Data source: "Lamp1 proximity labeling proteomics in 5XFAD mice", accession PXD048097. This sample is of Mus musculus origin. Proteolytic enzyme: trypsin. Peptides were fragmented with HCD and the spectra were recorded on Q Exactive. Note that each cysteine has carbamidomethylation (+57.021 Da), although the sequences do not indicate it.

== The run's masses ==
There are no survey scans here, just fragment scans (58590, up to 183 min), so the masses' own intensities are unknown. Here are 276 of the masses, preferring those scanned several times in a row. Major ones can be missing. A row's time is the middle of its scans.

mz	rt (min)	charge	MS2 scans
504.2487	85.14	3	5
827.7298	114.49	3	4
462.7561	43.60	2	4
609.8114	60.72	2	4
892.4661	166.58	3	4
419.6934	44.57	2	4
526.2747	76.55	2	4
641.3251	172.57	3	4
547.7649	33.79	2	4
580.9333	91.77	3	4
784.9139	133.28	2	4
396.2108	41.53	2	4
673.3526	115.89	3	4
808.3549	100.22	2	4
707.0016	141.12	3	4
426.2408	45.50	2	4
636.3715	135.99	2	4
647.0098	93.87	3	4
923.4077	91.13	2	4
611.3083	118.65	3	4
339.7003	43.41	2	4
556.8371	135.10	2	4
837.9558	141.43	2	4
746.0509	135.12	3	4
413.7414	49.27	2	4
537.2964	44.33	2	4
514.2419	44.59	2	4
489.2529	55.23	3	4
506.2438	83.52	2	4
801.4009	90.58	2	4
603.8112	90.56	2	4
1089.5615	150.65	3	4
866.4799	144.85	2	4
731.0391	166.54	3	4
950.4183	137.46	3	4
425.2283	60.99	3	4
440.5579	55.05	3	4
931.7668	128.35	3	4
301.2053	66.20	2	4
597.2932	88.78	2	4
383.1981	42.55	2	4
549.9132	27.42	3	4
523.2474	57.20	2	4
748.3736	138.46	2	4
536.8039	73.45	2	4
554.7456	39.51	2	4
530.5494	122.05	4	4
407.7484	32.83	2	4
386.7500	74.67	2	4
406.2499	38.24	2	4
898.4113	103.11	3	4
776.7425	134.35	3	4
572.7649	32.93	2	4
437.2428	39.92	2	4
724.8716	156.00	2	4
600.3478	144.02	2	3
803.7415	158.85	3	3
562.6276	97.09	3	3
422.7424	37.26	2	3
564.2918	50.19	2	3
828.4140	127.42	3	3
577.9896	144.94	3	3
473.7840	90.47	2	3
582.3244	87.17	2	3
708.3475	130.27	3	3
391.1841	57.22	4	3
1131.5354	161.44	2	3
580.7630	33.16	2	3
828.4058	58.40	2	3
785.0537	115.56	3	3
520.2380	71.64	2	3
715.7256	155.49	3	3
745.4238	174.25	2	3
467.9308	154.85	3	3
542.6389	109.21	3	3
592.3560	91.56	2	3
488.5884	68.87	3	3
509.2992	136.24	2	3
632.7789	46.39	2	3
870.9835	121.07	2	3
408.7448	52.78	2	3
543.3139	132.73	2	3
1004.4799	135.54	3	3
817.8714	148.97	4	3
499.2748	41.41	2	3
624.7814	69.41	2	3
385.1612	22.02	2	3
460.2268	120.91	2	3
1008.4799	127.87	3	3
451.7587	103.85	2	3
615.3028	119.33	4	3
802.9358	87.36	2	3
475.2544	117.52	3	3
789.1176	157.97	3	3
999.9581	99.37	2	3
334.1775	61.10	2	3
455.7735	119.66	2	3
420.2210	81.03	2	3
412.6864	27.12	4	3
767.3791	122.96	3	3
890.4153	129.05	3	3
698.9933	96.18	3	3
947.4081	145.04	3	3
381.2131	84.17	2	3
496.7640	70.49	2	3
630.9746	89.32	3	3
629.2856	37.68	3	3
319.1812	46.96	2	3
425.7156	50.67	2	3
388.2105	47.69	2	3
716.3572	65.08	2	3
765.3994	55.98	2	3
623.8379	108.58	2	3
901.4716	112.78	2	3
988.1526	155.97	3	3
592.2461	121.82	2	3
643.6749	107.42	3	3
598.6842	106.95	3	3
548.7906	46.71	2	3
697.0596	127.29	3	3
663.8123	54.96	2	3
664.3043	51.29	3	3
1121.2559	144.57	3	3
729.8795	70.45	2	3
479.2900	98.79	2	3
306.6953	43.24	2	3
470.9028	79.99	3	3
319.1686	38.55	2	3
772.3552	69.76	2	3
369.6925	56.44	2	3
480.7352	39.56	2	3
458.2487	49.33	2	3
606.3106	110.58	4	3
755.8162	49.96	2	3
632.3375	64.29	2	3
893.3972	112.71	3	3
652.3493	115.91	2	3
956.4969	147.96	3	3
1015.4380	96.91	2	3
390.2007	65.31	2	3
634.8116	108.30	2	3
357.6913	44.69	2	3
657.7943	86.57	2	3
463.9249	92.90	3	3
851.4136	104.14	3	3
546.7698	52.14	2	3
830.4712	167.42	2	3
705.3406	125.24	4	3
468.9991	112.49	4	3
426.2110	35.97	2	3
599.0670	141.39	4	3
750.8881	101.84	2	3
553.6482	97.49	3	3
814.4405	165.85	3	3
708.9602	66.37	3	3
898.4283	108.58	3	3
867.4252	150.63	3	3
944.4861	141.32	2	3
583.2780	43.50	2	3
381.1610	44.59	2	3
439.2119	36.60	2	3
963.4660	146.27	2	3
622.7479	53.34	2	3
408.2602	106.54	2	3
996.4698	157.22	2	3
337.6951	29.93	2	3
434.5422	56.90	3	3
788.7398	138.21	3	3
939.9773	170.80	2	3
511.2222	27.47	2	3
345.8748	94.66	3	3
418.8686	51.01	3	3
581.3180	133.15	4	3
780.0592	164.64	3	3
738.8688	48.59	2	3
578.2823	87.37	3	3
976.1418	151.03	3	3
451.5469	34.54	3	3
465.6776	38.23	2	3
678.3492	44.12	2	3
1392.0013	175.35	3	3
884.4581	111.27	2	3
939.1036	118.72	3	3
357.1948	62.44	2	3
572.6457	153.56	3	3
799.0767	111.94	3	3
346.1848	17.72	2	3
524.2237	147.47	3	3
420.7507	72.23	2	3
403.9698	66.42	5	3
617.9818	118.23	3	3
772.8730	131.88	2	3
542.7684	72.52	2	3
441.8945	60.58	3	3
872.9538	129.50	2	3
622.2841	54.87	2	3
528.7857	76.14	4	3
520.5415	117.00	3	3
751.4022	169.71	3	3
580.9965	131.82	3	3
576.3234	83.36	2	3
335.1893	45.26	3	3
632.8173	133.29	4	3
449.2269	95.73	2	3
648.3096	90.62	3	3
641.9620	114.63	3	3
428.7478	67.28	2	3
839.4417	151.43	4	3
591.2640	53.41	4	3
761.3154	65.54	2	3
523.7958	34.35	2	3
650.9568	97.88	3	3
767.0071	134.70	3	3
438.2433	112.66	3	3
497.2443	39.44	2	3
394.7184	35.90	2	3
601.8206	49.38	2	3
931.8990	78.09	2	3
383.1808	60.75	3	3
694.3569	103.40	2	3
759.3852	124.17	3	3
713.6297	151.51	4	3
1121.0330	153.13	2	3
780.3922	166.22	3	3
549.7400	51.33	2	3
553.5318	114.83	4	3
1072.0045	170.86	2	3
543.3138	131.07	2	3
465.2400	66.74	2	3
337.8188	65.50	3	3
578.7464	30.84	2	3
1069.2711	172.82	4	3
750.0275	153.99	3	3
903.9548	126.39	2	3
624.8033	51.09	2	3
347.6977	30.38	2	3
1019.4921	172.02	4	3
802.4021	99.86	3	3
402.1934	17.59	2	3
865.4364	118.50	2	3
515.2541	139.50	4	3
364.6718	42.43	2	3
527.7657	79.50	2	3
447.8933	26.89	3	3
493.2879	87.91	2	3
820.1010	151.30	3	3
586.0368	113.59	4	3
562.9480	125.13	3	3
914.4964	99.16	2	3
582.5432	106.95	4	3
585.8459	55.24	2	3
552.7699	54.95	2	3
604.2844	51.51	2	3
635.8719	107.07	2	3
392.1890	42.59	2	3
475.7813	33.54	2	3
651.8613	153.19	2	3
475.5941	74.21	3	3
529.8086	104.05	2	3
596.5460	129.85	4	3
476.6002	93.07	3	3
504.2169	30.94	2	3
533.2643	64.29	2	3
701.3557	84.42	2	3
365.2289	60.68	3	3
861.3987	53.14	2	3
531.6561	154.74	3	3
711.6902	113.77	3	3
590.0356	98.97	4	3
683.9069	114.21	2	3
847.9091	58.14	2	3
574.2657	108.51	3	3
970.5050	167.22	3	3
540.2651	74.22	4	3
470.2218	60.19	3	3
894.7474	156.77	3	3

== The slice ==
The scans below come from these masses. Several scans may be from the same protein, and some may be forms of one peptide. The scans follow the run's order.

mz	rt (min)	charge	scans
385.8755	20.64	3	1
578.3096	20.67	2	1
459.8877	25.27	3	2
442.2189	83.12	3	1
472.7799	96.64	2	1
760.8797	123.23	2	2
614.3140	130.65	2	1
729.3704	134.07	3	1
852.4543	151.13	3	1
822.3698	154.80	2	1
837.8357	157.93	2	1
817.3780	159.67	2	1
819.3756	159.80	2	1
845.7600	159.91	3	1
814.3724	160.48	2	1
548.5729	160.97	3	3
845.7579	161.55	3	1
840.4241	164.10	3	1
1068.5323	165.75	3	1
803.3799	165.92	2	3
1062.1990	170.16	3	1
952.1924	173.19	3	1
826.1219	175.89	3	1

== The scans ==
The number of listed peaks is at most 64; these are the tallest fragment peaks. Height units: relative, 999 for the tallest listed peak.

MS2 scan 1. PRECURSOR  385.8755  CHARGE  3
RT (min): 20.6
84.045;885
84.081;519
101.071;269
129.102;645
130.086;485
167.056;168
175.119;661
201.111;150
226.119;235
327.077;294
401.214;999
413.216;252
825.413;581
Annotation: 175.119 y1, 401.214 y3, 201.111 y3++, 825.413 y7, 413.216 y7++, 226.119 int(PQ), 84.045 imm(E-H2O), 84.081 imm(K-NH3), 101.071 imm(Q)
Match: TTKPQAQPER
Reliability: 90%

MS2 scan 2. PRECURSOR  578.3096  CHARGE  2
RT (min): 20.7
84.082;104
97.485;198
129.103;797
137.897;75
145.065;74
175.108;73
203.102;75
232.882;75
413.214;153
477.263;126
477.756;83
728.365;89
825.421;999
Annotation: 728.365 y6, 825.421 y7, 413.214 y7++, 477.263 y8++, 203.102 b2, 175.108 a2, 84.082 imm(K-NH3)
Match: TTKPQAQPER
Reliability: 90%

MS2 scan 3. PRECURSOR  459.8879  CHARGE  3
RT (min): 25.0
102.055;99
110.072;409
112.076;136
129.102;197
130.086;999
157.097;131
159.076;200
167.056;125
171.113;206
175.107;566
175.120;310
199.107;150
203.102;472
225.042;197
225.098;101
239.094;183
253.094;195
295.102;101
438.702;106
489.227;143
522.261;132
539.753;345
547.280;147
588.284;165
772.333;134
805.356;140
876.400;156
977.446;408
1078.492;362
Annotation: 175.120 y1, 547.280 y4, 805.356 y6, 876.400 y7, 438.702 y7++, 977.446 y8, 489.227 y8++, 1078.492 y9, 539.753 y9++, 588.284 y10++, 203.102 b2, 175.107 a2, 171.113 int(TP-CO), 199.107 int(TP), 102.055 imm(E)
Match: TTPTTAEEDKER
Reliability: 99%

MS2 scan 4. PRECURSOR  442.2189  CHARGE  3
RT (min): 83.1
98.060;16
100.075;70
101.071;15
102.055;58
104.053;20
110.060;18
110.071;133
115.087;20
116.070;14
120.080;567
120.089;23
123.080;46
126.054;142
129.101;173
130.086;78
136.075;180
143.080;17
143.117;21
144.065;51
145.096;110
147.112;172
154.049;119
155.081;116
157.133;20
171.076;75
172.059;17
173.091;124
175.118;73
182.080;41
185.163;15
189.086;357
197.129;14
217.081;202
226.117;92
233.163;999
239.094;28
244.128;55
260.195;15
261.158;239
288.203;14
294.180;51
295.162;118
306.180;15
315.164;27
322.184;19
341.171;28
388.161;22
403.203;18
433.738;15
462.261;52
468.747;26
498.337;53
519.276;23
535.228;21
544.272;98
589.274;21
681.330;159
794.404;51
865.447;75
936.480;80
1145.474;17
Annotation: 147.112 y1, 294.180 y2, 544.272 y4, 681.330 y5, 341.171 y5++, 865.447 y7, 936.480 y8, 468.747 y8++, 519.276 y9++, 217.081 b2, 129.101 y1-H2O, 130.086 y1-NH3, 189.086 a2, 115.087 int(AA-CO), 143.080 int(AA), 145.096 int(AT-CO), 155.081 int(AT-H2O), 173.091 int(AT), 226.117 int(ATA-H2O), 244.128 int(ATA), 315.164 int(ATAA), 322.184 int(AIH), 388.161 int(HSY), 535.228 int(HSYF), 102.055 imm(E), 110.071 imm(H), 120.080 imm(F), 136.075 imm(Y)
Match: SEATAAIHSYFK
Reliability: 90%

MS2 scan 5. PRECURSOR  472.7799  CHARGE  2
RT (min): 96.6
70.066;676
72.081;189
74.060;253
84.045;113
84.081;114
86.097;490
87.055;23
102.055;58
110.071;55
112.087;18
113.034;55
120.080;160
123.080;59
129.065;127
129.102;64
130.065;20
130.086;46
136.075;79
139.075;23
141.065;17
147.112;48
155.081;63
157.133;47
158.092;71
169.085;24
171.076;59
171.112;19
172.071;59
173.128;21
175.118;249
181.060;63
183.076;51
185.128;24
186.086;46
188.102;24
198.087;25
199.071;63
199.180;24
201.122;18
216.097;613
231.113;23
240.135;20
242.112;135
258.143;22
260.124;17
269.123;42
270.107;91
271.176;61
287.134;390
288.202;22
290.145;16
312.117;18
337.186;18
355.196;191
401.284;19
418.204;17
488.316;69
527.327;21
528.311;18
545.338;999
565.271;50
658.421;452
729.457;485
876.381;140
Annotation: 175.118 y1, 288.202 y2, 401.284 y3, 488.316 y4, 545.338 y5, 658.421 y6, 729.457 y7, 216.097 b2, 287.134 b3, 158.092 y1-NH3, 271.176 y2-NH3, 527.327 y5-H2O, 528.311 y5-NH3, 198.087 b2-H2O, 199.071 b2-NH3, 269.123 b3-H2O, 270.107 b3-NH3, 74.060 a1, 188.102 a2, 157.133 int(AL-CO), 171.112 int(LG), 173.128 int(SI-CO), 185.128 int(AL), 186.086 int(NA), 201.122 int(SI), 240.135 int(LGS-H2O), 258.143 int(LGS), 86.097 imm(L/I), 87.055 imm(N), 112.087 imm(R-NH3)
Match: TNALGSILR
Reliability: 99%

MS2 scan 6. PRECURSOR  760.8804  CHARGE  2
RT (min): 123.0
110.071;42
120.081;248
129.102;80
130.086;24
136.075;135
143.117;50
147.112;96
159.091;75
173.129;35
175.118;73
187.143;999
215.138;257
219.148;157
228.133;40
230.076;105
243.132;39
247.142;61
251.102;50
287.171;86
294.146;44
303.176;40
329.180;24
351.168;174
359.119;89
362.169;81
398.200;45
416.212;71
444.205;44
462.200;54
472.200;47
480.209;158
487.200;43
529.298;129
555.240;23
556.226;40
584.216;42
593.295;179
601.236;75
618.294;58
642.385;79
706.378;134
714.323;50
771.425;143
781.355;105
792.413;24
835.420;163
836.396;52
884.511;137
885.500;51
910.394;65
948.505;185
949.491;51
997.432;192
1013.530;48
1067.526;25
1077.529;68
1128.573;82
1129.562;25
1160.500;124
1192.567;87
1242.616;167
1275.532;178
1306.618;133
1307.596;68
Annotation: 147.112 y1, 294.146 y2, 351.168 y3, 480.209 y4, 593.295 y5, 706.378 y6, 835.420 y7, 948.505 y8, 1192.567 y10, 1306.618 y11, 215.138 b2, 329.180 b3, 444.205 b4, 129.102 y1-H2O, 130.086 y1-NH3, 287.171 y3-CH4SO, 462.200 y4-H2O, 529.298 y5-CH4SO, 771.425 y7-CH4SO, 1128.573 y10-CH4SO, 1242.616 y11-CH4SO, 555.240 b5-H2O, 556.226 b5-NH3, 187.143 a2, 416.212 a4, 228.133 int(LN), 230.076 int(ND), 243.132 int(EL), 359.119 int(NDE), 472.200 int(LNDE), 487.200 int(DELE)
Match: TLNDELEIIEGM(+15.99)K
Reliability: 99%

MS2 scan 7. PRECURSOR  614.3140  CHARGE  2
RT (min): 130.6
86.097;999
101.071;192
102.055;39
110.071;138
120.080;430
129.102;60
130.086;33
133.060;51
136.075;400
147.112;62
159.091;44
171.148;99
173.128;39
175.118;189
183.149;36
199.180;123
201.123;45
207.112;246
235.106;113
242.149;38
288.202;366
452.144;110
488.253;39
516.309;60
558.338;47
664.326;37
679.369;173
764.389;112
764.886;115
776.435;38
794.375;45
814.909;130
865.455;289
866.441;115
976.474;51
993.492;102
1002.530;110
Annotation: 175.118 y1, 288.202 y2, 516.309 y4, 679.369 y5, 865.455 y6, 993.492 y7, 235.106 b2, 976.474 y7-NH3, 488.253 y7-H2O++, 207.112 a2, 86.097 imm(L/I), 101.071 imm(Q), 136.075 imm(Y), 159.091 imm(W)
Match: AYQWYLDLR
Reliability: 99%

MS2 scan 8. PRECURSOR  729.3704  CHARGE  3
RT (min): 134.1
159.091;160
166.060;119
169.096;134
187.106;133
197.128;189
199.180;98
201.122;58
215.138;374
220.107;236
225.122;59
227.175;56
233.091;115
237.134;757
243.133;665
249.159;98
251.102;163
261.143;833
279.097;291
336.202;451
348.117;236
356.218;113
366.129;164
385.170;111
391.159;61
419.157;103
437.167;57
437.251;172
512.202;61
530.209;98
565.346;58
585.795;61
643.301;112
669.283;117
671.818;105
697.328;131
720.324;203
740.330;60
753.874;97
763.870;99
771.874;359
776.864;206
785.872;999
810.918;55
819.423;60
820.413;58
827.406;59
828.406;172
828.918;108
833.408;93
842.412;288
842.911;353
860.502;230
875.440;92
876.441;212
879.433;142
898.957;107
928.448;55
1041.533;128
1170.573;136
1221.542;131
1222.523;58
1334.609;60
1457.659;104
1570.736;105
Annotation: 261.143 y2, 237.134 b2, 336.202 b3, 437.251 b4, 565.346 b5, 827.406 b7, 928.448 b8, 1041.533 b9, 1170.573 b10, 585.795 b10++, 671.818 b12++, 1457.659 b13, 1570.736 b14, 785.872 b14++, 842.412 b15++, 898.957 b16++, 243.133 y2-H2O, 720.324 b13-H2O++, 776.864 b14-H2O++, 833.408 b15-H2O++, 197.128 int(TL-H2O), 199.180 int(LI-CO), 201.122 int(VT), 215.138 int(TL), 227.175 int(LI), 356.218 int(ILE), 842.911 b15++ isotope
Match: VHVTKDM(+15.99)TLEGDDLILEIE
Reliability: 99%

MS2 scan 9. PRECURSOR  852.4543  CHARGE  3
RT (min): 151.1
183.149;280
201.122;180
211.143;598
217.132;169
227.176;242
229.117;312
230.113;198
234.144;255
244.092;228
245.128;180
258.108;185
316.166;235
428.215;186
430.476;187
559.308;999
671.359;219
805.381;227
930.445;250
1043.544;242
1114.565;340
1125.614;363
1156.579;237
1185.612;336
Annotation: 234.144 y2, 559.308 y5, 930.445 y8, 1043.544 y9, 1114.565 y10, 1185.612 y11, 211.143 b2, 1125.614 b9, 183.149 a2, 201.122 int(LD-CO), 217.132 int(PF-CO), 229.117 int(LD), 244.092 int(DQ), 245.128 int(PF), 316.166 int(PFA), 428.215 int(ALDQ)
Match: LPIQRPLFCPFAALDQQPEVSK selected as M+1
Reliability: 90%

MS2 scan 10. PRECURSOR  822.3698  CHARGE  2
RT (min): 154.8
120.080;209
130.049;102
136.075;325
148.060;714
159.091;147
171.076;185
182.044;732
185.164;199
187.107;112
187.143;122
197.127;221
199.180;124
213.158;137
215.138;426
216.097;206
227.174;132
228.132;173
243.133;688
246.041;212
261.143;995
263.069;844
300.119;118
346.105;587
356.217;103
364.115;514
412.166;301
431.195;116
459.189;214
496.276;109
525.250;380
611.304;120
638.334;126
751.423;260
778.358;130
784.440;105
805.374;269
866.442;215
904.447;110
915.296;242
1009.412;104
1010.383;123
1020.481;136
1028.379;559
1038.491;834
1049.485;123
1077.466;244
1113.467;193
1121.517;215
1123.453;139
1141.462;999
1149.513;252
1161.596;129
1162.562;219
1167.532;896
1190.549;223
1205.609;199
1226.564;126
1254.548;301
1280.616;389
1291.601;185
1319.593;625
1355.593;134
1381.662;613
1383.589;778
Relative to scan 8, the neutral mass is about 542.36 Da lighter. The peaks in common include scan 8's y2. Moved by the same mass: scan 8's b13 to 915.296 (b8 here), b14 to 1028.379 (b9 here).
Annotation: 148.060 y1, 261.143 y2, 866.442 y7, 1038.491 y9, 1167.532 y10, 1280.616 y11, 1381.662 y12, 263.069 b2, 364.115 b3, 915.296 b8, 1028.379 b9, 1141.462 b10, 1254.548 b11, 1383.589 b12, 130.049 y1-H2O, 243.133 y2-H2O, 1020.481 y9-H2O, 1149.513 y10-H2O, 300.119 b3-CH4SO, 346.105 b3-H2O, 459.189 b4-H2O, 1077.466 b10-CH4SO, 1123.453 b10-H2O, 1190.549 b11-CH4SO, 1319.593 b12-CH4SO, 1113.467 a10, 1355.593 a12, 187.143 int(TL-CO), 197.127 int(TL-H2O), 199.180 int(LI-CO), 215.138 int(TL), 227.174 int(LI), 356.217 int(ILE)
Match: DM(+15.99)TLEGDDLILEIE and a sodium ion in place of a proton (+21.982 Da), position not fixed by the fragments
Reliability: 90%

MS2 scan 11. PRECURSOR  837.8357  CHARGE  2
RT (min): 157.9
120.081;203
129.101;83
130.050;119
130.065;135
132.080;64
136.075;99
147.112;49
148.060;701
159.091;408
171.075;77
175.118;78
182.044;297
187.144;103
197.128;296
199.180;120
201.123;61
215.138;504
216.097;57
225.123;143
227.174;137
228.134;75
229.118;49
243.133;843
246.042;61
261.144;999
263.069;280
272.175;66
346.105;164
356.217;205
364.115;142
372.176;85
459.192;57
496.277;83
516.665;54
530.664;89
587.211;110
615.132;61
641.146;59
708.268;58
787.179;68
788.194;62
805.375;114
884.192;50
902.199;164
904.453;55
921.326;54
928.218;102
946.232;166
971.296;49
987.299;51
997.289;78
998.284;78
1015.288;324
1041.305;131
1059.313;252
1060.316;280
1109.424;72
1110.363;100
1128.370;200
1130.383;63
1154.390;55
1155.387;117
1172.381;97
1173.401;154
Against scan 10, the neutral mass is about 30.93 Da heavier. The peaks in common include scan 10's b2, b3, y1 and y2. Shifted by that mass: that scan's b8 to 946.232, b9 to 1059.313.
Annotation: 148.060 y1, 261.144 y2, 263.069 b2, 364.115 b3, 946.232 b8, 1059.313 b9, 130.050 y1-H2O, 243.133 y2-H2O, 372.176 y3-H2O, 346.105 b3-H2O, 459.192 b4-H2O, 641.146 b5-H2O, 928.218 b8-H2O, 1041.305 b9-H2O, 1154.390 b10-H2O, 187.144 int(TL-CO), 197.128 int(TL-H2O), 199.180 int(LI-CO), 201.123 int(DL-CO), 215.138 int(TL), 227.174 int(LI), 229.118 int(DL), 356.217 int(ILE), 1060.316 b9 isotope
Match: DM(+15.99)TLEGDDLILEIE with an iron(III) ion in place of three protons (+52.911 Da) (unlocalised)
Reliability: 90%

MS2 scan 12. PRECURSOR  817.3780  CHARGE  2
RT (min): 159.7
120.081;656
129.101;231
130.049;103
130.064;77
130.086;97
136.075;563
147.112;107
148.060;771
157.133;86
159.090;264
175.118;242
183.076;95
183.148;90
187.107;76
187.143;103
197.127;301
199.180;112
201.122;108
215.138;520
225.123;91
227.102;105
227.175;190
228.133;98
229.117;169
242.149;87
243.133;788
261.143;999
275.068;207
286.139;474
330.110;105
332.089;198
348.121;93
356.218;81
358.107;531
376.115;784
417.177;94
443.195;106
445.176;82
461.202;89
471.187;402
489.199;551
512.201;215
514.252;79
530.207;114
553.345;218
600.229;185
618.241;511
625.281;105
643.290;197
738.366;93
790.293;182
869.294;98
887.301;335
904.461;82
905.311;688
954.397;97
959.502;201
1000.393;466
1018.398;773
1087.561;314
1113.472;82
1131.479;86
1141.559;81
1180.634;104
Compared with scan 10, the neutral mass is about 9.98 Da lighter. The peaks in common include that scan's y1 and y2. Shifted by that mass: that scan's b8 to 905.311, b9 to 1018.398, b10 to 1131.479.
Annotation: 148.060 y1, 261.143 y2, 275.068 b2, 376.115 b3, 489.199 b4, 618.241 b5, 790.293 b7, 905.311 b8, 1018.398 b9, 1131.479 b10, 130.049 y1-H2O, 243.133 y2-H2O, 358.107 b3-H2O, 471.187 b4-H2O, 600.229 b5-H2O, 887.301 b8-H2O, 1000.393 b9-H2O, 1113.472 b10-H2O, 348.121 a3, 461.202 a4, 187.143 int(TL-CO), 197.127 int(TL-H2O), 199.180 int(LI-CO), 201.122 int(DL-CO), 215.138 int(TL), 227.175 int(LI), 229.117 int(DL), 356.218 int(ILE)
Match: (+27.99)-DMTLEGDDLILEIE
Reliability: 90%

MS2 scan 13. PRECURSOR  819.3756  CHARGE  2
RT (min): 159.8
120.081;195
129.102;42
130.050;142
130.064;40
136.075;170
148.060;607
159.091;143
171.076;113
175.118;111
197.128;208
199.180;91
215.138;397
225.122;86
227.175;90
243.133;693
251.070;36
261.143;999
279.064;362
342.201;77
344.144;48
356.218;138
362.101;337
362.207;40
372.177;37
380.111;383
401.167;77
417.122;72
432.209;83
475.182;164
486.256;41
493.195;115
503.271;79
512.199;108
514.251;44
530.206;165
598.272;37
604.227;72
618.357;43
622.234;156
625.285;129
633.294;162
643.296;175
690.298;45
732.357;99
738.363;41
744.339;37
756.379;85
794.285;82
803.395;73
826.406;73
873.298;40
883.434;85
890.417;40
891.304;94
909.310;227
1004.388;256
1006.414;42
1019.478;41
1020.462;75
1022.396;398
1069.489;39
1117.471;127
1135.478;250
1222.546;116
Against scan 12, the neutral mass is about 4.00 Da heavier. Shared peaks include that scan's y1 and y2. Shifted by that mass: scan 12's b2 to 279.064, b3 to 380.111, b4 to 493.195, b5 to 622.234, b7 to 794.285.
Annotation: 148.060 y1, 261.143 y2, 503.271 y4, 279.064 b2, 380.111 b3, 493.195 b4, 622.234 b5, 794.285 b7, 909.310 b8, 1022.396 b9, 1135.478 b10, 130.050 y1-H2O, 243.133 y2-H2O, 372.177 y3-H2O, 362.101 b3-H2O, 475.182 b4-H2O, 604.227 b5-H2O, 891.304 b8-H2O, 1004.388 b9-H2O, 1117.471 b10-H2O, 251.070 a2, 197.128 int(TL-H2O), 199.180 int(LI-CO), 215.138 int(TL), 227.175 int(LI), 342.201 int(DLI), 344.144 int(DDL), 356.218 int(ILE), 401.167 int(GDDL), 417.122 int(EGDD)
Match: DM(+31.99)TLEGDDLILEIE
Reliability: 90%

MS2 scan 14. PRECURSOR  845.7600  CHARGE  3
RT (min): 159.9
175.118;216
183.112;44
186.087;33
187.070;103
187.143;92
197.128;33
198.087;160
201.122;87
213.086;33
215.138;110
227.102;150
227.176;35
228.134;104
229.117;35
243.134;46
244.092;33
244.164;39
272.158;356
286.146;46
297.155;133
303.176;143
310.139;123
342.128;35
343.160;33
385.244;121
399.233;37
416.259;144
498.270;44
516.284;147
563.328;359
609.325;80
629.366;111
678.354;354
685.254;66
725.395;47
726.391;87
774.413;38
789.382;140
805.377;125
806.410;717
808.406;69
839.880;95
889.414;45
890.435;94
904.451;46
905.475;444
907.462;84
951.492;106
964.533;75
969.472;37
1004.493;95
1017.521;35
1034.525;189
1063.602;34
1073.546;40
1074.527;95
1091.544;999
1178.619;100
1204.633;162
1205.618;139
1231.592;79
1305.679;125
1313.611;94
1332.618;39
Annotation: 175.118 y1, 303.176 y2, 416.259 y3, 563.328 y4, 678.354 y5, 806.410 y6, 905.475 y7, 1034.525 y8, 1091.544 y9, 1204.633 y10, 1305.679 y11, 272.158 b3, 385.244 b4, 516.284 b5, 629.366 b6, 890.435 b8, 1004.493 b10, 286.146 y2-NH3, 399.233 y3-NH3, 789.382 y6-NH3, 1073.546 y9-H2O, 1074.527 y9-NH3, 498.270 b5-H2O, 725.395 b7-H2O, 726.391 b7-NH3, 1313.611 b13-H2O, 244.164 a3, 187.070 int(GE), 187.143 int(TL-CO), 197.128 int(TL-H2O), 201.122 int(EV-CO), 215.138 int(TL), 227.102 int(PE), 227.176 int(IL), 228.134 int(LN), 229.117 int(EV), 244.092 int(QD), 343.160 int(VQD)
Match: TGILMLNM(+15.99)GGPETLGEVQDFLQR
Reliability: 99%

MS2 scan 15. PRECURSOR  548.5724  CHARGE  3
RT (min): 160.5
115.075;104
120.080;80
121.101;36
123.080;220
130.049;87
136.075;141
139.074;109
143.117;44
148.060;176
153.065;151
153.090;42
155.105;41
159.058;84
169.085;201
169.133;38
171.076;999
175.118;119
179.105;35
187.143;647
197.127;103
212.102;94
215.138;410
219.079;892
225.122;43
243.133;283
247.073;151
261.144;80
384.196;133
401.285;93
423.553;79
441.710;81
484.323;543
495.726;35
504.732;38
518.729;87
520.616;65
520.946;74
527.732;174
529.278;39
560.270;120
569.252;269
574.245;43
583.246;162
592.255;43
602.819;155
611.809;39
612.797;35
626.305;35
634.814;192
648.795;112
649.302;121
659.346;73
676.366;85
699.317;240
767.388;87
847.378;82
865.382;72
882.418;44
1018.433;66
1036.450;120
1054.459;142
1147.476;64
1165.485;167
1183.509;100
Annotation: 148.060 y1, 261.144 y2, 767.388 y6, 882.418 y7, 1054.459 y9, 1183.509 y10, 247.073 b2, 130.049 y1-H2O, 243.133 y2-H2O, 1036.450 y9-H2O, 1165.485 y10-H2O, 219.079 a2
Match: DMTLEGDDLILEIE + a calcium ion in place of two protons (+37.947 Da) (site open)
Reliability: 90%

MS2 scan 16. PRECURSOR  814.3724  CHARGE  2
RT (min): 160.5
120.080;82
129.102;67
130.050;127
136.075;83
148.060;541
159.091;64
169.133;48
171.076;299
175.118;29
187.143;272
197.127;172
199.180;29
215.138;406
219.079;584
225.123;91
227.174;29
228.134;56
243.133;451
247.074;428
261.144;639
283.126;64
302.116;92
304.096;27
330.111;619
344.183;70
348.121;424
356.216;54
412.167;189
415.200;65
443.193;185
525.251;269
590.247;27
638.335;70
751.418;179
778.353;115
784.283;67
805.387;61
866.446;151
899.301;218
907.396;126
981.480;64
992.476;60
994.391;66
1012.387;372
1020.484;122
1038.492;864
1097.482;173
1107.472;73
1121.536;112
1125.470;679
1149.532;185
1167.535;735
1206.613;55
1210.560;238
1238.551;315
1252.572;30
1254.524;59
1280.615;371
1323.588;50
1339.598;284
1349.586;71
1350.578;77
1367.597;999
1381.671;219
Against scan 10, this peptide measures about 15.99 Da lighter. Recurring here: scan 10's y1, y2, y7, y9, y10, y11 and y12. Moved by the same mass: scan 10's b2 to 247.074, b3 to 348.121, b8 to 899.301, b9 to 1012.387, b10 to 1125.470.
Annotation: 148.060 y1, 261.144 y2, 866.446 y7, 981.480 y8, 1038.492 y9, 1167.535 y10, 1280.615 y11, 1381.671 y12, 247.074 b2, 348.121 b3, 590.247 b5, 899.301 b8, 1012.387 b9, 1125.470 b10, 1238.551 b11, 1367.597 b12, 130.050 y1-H2O, 243.133 y2-H2O, 1020.484 y9-H2O, 1149.532 y10-H2O, 330.111 b3-H2O, 443.193 b4-H2O, 1349.586 b12-H2O, 219.079 a2, 1097.482 a10, 1210.560 a11, 1339.598 a12, 187.143 int(TL-CO), 197.127 int(TL-H2O), 199.180 int(LI-CO), 215.138 int(TL), 227.174 int(LI), 344.183 int(TLE), 356.216 int(ILE), 1350.578 b12-H2O isotope
Match: DMTLEGDDLILEIE + a sodium ion in place of a proton (+21.982 Da) (site open)
Reliability: 90%

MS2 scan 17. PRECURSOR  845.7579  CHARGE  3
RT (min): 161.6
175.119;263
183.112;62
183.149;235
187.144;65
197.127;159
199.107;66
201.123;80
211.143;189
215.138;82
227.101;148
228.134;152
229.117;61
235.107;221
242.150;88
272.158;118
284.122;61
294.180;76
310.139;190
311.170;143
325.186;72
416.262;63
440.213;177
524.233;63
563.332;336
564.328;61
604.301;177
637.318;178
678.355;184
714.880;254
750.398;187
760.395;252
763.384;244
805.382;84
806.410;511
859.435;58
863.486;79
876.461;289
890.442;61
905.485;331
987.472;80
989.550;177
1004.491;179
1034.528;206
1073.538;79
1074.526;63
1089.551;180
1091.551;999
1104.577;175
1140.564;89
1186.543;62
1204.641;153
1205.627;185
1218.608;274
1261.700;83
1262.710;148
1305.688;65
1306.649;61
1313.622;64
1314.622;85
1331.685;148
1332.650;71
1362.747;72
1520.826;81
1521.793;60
Annotation: 175.119 y1, 416.262 y3, 563.332 y4, 678.355 y5, 806.410 y6, 905.485 y7, 1034.528 y8, 1091.551 y9, 1204.641 y10, 1305.688 y11, 272.158 b3, 890.442 b8, 1004.491 b10, 1073.538 y9-H2O, 1074.526 y9-NH3, 987.472 b10-NH3, 1313.622 b13-H2O, 1314.622 b13-NH3, 284.122 int(GPE)
Match: TGILMLNM(+15.99)GGPETLGEVQDFLQR
Reliability: 50%
Could also be: TGILM(+15.99)LNMGGPETLGEVQDFLQR (prob. 50%)
Same sequence; the site is what is uncertain.

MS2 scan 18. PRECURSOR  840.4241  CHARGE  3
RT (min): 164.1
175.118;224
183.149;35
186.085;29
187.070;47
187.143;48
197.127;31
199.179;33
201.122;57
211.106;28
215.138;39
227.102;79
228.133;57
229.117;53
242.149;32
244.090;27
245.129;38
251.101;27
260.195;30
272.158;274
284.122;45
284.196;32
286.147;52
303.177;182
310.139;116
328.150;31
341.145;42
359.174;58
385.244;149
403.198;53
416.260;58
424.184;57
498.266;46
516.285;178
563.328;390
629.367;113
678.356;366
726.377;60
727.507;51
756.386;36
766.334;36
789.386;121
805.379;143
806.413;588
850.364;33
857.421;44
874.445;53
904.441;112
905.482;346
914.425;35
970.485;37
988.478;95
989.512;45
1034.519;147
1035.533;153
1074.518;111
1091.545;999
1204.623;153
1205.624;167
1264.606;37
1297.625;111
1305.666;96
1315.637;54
Relative to scan 14, the neutral mass is about 16.01 Da lighter. Recurring here: scan 14's y4, y5, y6, y7, y8, y9, y10 and y11. Shifted by that mass: scan 14's b8 to 874.445.
Annotation: 175.118 y1, 303.177 y2, 416.260 y3, 563.328 y4, 678.356 y5, 806.413 y6, 905.482 y7, 1034.519 y8, 1091.545 y9, 1204.623 y10, 1305.666 y11, 272.158 b3, 385.244 b4, 516.285 b5, 629.367 b6, 874.445 b8, 1315.637 b13, 286.147 y2-NH3, 789.386 y6-NH3, 1074.518 y9-NH3, 498.266 b5-H2O, 726.377 b7-NH3, 857.421 b8-NH3, 970.485 b10-H2O, 1297.625 b13-H2O, 187.070 int(GE), 187.143 int(TL-CO), 197.127 int(TL-H2O), 201.122 int(EV-CO), 211.106 int(EV-H2O), 215.138 int(TL), 227.102 int(PE), 228.133 int(LN), 229.117 int(EV), 242.149 int(LQ), 244.090 int(QD), 245.129 int(LM), 284.122 int(GPE), 284.196 int(GIL), 310.139 int(PET-H2O), 328.150 int(PET), 341.145 int(GGPE), 359.174 int(MLN), 1205.624 y10 isotope
Match: TGILMLNMGGPETLGEVQDFLQR
Reliability: 99%

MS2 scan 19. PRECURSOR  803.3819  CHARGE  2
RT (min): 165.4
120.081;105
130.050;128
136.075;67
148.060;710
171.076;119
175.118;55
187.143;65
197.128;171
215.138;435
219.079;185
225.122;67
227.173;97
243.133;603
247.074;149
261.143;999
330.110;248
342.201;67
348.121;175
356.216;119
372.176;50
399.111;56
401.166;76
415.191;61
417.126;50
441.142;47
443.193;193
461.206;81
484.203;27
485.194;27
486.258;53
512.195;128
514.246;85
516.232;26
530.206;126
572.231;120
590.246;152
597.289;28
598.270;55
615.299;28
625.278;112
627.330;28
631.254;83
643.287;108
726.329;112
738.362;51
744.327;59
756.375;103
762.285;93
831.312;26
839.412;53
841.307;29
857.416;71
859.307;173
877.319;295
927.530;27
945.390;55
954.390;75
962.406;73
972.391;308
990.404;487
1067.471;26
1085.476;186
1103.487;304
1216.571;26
Compared with scan 16, the neutral mass is about 21.98 Da lighter. Shared peaks include scan 16's b2, b3, b5, y1 and y2. Moved by the same mass: that scan's b8 to 877.319, b9 to 990.404, b10 to 1103.487, b11 to 1216.571.
Annotation: 148.060 y1, 261.143 y2, 247.074 b2, 348.121 b3, 461.206 b4, 590.246 b5, 877.319 b8, 990.404 b9, 1103.487 b10, 1216.571 b11, 130.050 y1-H2O, 243.133 y2-H2O, 372.176 y3-H2O, 330.110 b3-H2O, 443.193 b4-H2O, 572.231 b5-H2O, 859.307 b8-H2O, 972.391 b9-H2O, 1085.476 b10-H2O, 219.079 a2, 962.406 a9, 187.143 int(TL-CO), 197.128 int(TL-H2O), 215.138 int(TL), 227.173 int(LI), 342.201 int(DLI), 356.216 int(ILE), 401.166 int(GDDL), 417.126 int(EGDD)
Match: DMTLEGDDLILEIE
Reliability: 99%

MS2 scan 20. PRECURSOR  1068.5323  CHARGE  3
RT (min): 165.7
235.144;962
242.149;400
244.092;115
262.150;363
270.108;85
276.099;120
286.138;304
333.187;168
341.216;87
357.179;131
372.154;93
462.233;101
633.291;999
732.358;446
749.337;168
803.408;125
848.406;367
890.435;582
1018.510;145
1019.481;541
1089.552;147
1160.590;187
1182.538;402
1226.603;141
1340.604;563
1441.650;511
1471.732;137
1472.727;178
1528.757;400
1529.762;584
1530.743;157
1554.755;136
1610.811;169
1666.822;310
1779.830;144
Annotation: 333.187 y3, 749.337 y7, 848.406 y8, 1018.510 y10, 1089.552 y11, 1160.590 y12, 1471.732 y15, 1528.757 y16, 242.149 b2, 341.216 b3, 1226.603 b11, 270.108 int(GPD), 286.138 int(DVA), 1472.727 y15 isotope, 1529.762 y16 isotope
Match: IQVNPNEVNAFM(+15.99)WLGPDVAAAVVATEDGTR selected as M+3
Reliability: 70%
Could also be: IQVNPNEVNAFMW(+15.99)LGPDVAAAVVATEDGTR selected as M+3 (prob. 15%); other (prob. 15%)
Same sequence; the site is what is uncertain.

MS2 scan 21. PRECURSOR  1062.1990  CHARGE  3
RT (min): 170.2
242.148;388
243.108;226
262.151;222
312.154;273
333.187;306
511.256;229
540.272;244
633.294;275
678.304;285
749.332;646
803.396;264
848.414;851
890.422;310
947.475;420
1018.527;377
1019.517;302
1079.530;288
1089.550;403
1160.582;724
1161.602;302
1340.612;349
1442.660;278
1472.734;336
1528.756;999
Annotation: 333.187 y3, 678.304 y6, 749.332 y7, 848.414 y8, 947.475 y9, 1018.527 y10, 1089.550 y11, 1160.582 y12, 1528.756 y16, 242.148 b2, 1079.530 b10, 1340.612 b12-NH3, 312.154 int(PDV)
Match: IQVNPNEVNAFMWLGPDVAAAVVATEDGTR
Reliability: 90%

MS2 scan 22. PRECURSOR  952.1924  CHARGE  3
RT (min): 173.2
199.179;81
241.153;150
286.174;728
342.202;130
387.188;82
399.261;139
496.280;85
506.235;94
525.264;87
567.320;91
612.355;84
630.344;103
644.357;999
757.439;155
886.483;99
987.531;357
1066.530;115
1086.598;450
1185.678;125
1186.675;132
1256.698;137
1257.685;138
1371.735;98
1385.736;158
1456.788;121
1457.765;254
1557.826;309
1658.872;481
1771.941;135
Annotation: 644.357 y5, 757.439 y6, 886.483 y7, 987.531 y8, 1086.598 y9, 1185.678 y10, 1256.698 y11, 1385.736 y12, 1456.788 y13, 1557.826 y14, 1658.872 y15, 1771.941 y16, 286.174 b3, 399.261 b4, 387.188 y3-H2O, 496.280 b5-H2O, 342.202 int(LLD), 1186.675 y10 isotope
Match: TALLDAAGVASLLTTAEAVVTEIPK(+14.02)EEK
Reliability: 70%
Could also be: TALLDAAGVASLLTTAEAVVTEIPKE(+14.02)EK (prob. 5%); TALLDAAGVASLLTTAEAVVTEIPKEE(+14.02)K (prob. 5%); other (prob. 20%)
Same sequence; the site is what is uncertain.

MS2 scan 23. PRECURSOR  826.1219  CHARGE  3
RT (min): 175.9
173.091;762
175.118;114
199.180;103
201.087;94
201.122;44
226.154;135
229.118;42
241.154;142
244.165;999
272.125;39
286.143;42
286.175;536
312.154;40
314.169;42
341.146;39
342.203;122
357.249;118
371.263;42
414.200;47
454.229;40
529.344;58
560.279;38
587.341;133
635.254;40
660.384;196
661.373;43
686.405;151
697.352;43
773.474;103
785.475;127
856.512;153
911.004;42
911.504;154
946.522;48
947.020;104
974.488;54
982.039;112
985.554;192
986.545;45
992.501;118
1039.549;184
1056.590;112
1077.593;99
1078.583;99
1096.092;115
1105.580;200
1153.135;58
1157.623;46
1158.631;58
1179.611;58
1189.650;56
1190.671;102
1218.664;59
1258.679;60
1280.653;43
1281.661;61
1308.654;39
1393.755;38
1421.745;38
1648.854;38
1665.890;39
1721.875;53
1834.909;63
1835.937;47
Annotation: nothing assigned
Match: none found

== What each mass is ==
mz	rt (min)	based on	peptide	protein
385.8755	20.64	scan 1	TTKPQAQPER	Fech
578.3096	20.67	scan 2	TTKPQAQPER	Fech
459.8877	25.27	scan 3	TTPTTAEEDKER	Nudt17
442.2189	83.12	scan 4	SEATAAIHSYFK	Nars2
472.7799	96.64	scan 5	TNALGSILR	Nars2
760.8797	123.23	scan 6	TLNDELEIIEGM(+15.99)K	Hspd1
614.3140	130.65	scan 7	AYQWYLDLR	Nars2
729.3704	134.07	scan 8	VHVTKDM(+15.99)TLEGDDLILEIE	Pc
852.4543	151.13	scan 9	LPIQRPLFCPFAALDQQPEVSK selected as M+1	Nudt17
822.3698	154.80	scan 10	DM(+15.99)TLEGDDLILEIE plus a sodium ion in place of a proton (+21.982 Da), site not determined	Pc
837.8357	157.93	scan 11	DM(+15.99)TLEGDDLILEIE with an iron(III) ion in place of three protons (+52.911 Da); the site is not settled	Pc
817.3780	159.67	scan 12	(+27.99)-DMTLEGDDLILEIE	Pc
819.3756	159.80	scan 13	DM(+31.99)TLEGDDLILEIE	Pc
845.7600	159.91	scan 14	TGILMLNM(+15.99)GGPETLGEVQDFLQR	Fech
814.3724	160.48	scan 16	DMTLEGDDLILEIE, carrying a sodium ion in place of a proton (+21.982 Da) at an undetermined site	Pc
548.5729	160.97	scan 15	DMTLEGDDLILEIE with a calcium ion in place of two protons (+37.947 Da); the site is not settled	Pc
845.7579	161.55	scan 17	TGILMLNM(+15.99)GGPETLGEVQDFLQR (site uncertain)	Fech
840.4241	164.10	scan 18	TGILMLNMGGPETLGEVQDFLQR	Fech
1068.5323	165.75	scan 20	IQVNPNEVNAFM(+15.99)WLGPDVAAAVVATEDGTR selected as M+3 (site uncertain)	Nudt17
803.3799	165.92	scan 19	DMTLEGDDLILEIE	Pc
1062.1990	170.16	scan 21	IQVNPNEVNAFMWLGPDVAAAVVATEDGTR	Nudt17
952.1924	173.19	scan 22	TALLDAAGVASLLTTAEAVVTEIPK(+14.02)EEK (site uncertain)	Hspd1
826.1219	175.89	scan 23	unlabelled	-

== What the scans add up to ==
- Scans 1, 2, 14, 17 and 18: 2 peptides of Ferrochelatase, mitochondrial (Fech, P22315). These scans cover residues 54-63 and 68-90 of its 422 residues.
- Scans 3, 9, 20 and 21: 3 peptides of m7GpppN-mRNA hydrolase NUDT17 (Nudt17, Q9CWD3). These scans cover residues 61-82, 201-230 and 267-278 of its 296 residues.
- Scans 4, 5 and 7: 3 peptides of Asparaginyl-tRNA synthetase (Nars2, Q8BGV0). These scans cover residues 149-157, 160-171 and 427-435 of its 477 residues.
- Scans 6 and 22: 2 peptides of 60 kDa heat shock protein, mitochondrial (Hspd1, P63038). These scans cover residues 206-218 and 527-554 of its 573 residues.
- Scans 8, 10, 11, 12, 13, 15, 16 and 19: 2 peptides of Pyruvate carboxylase, mitochondrial (Pc, Q05920). These scans cover residues 1160-1178 of its 1178 residues.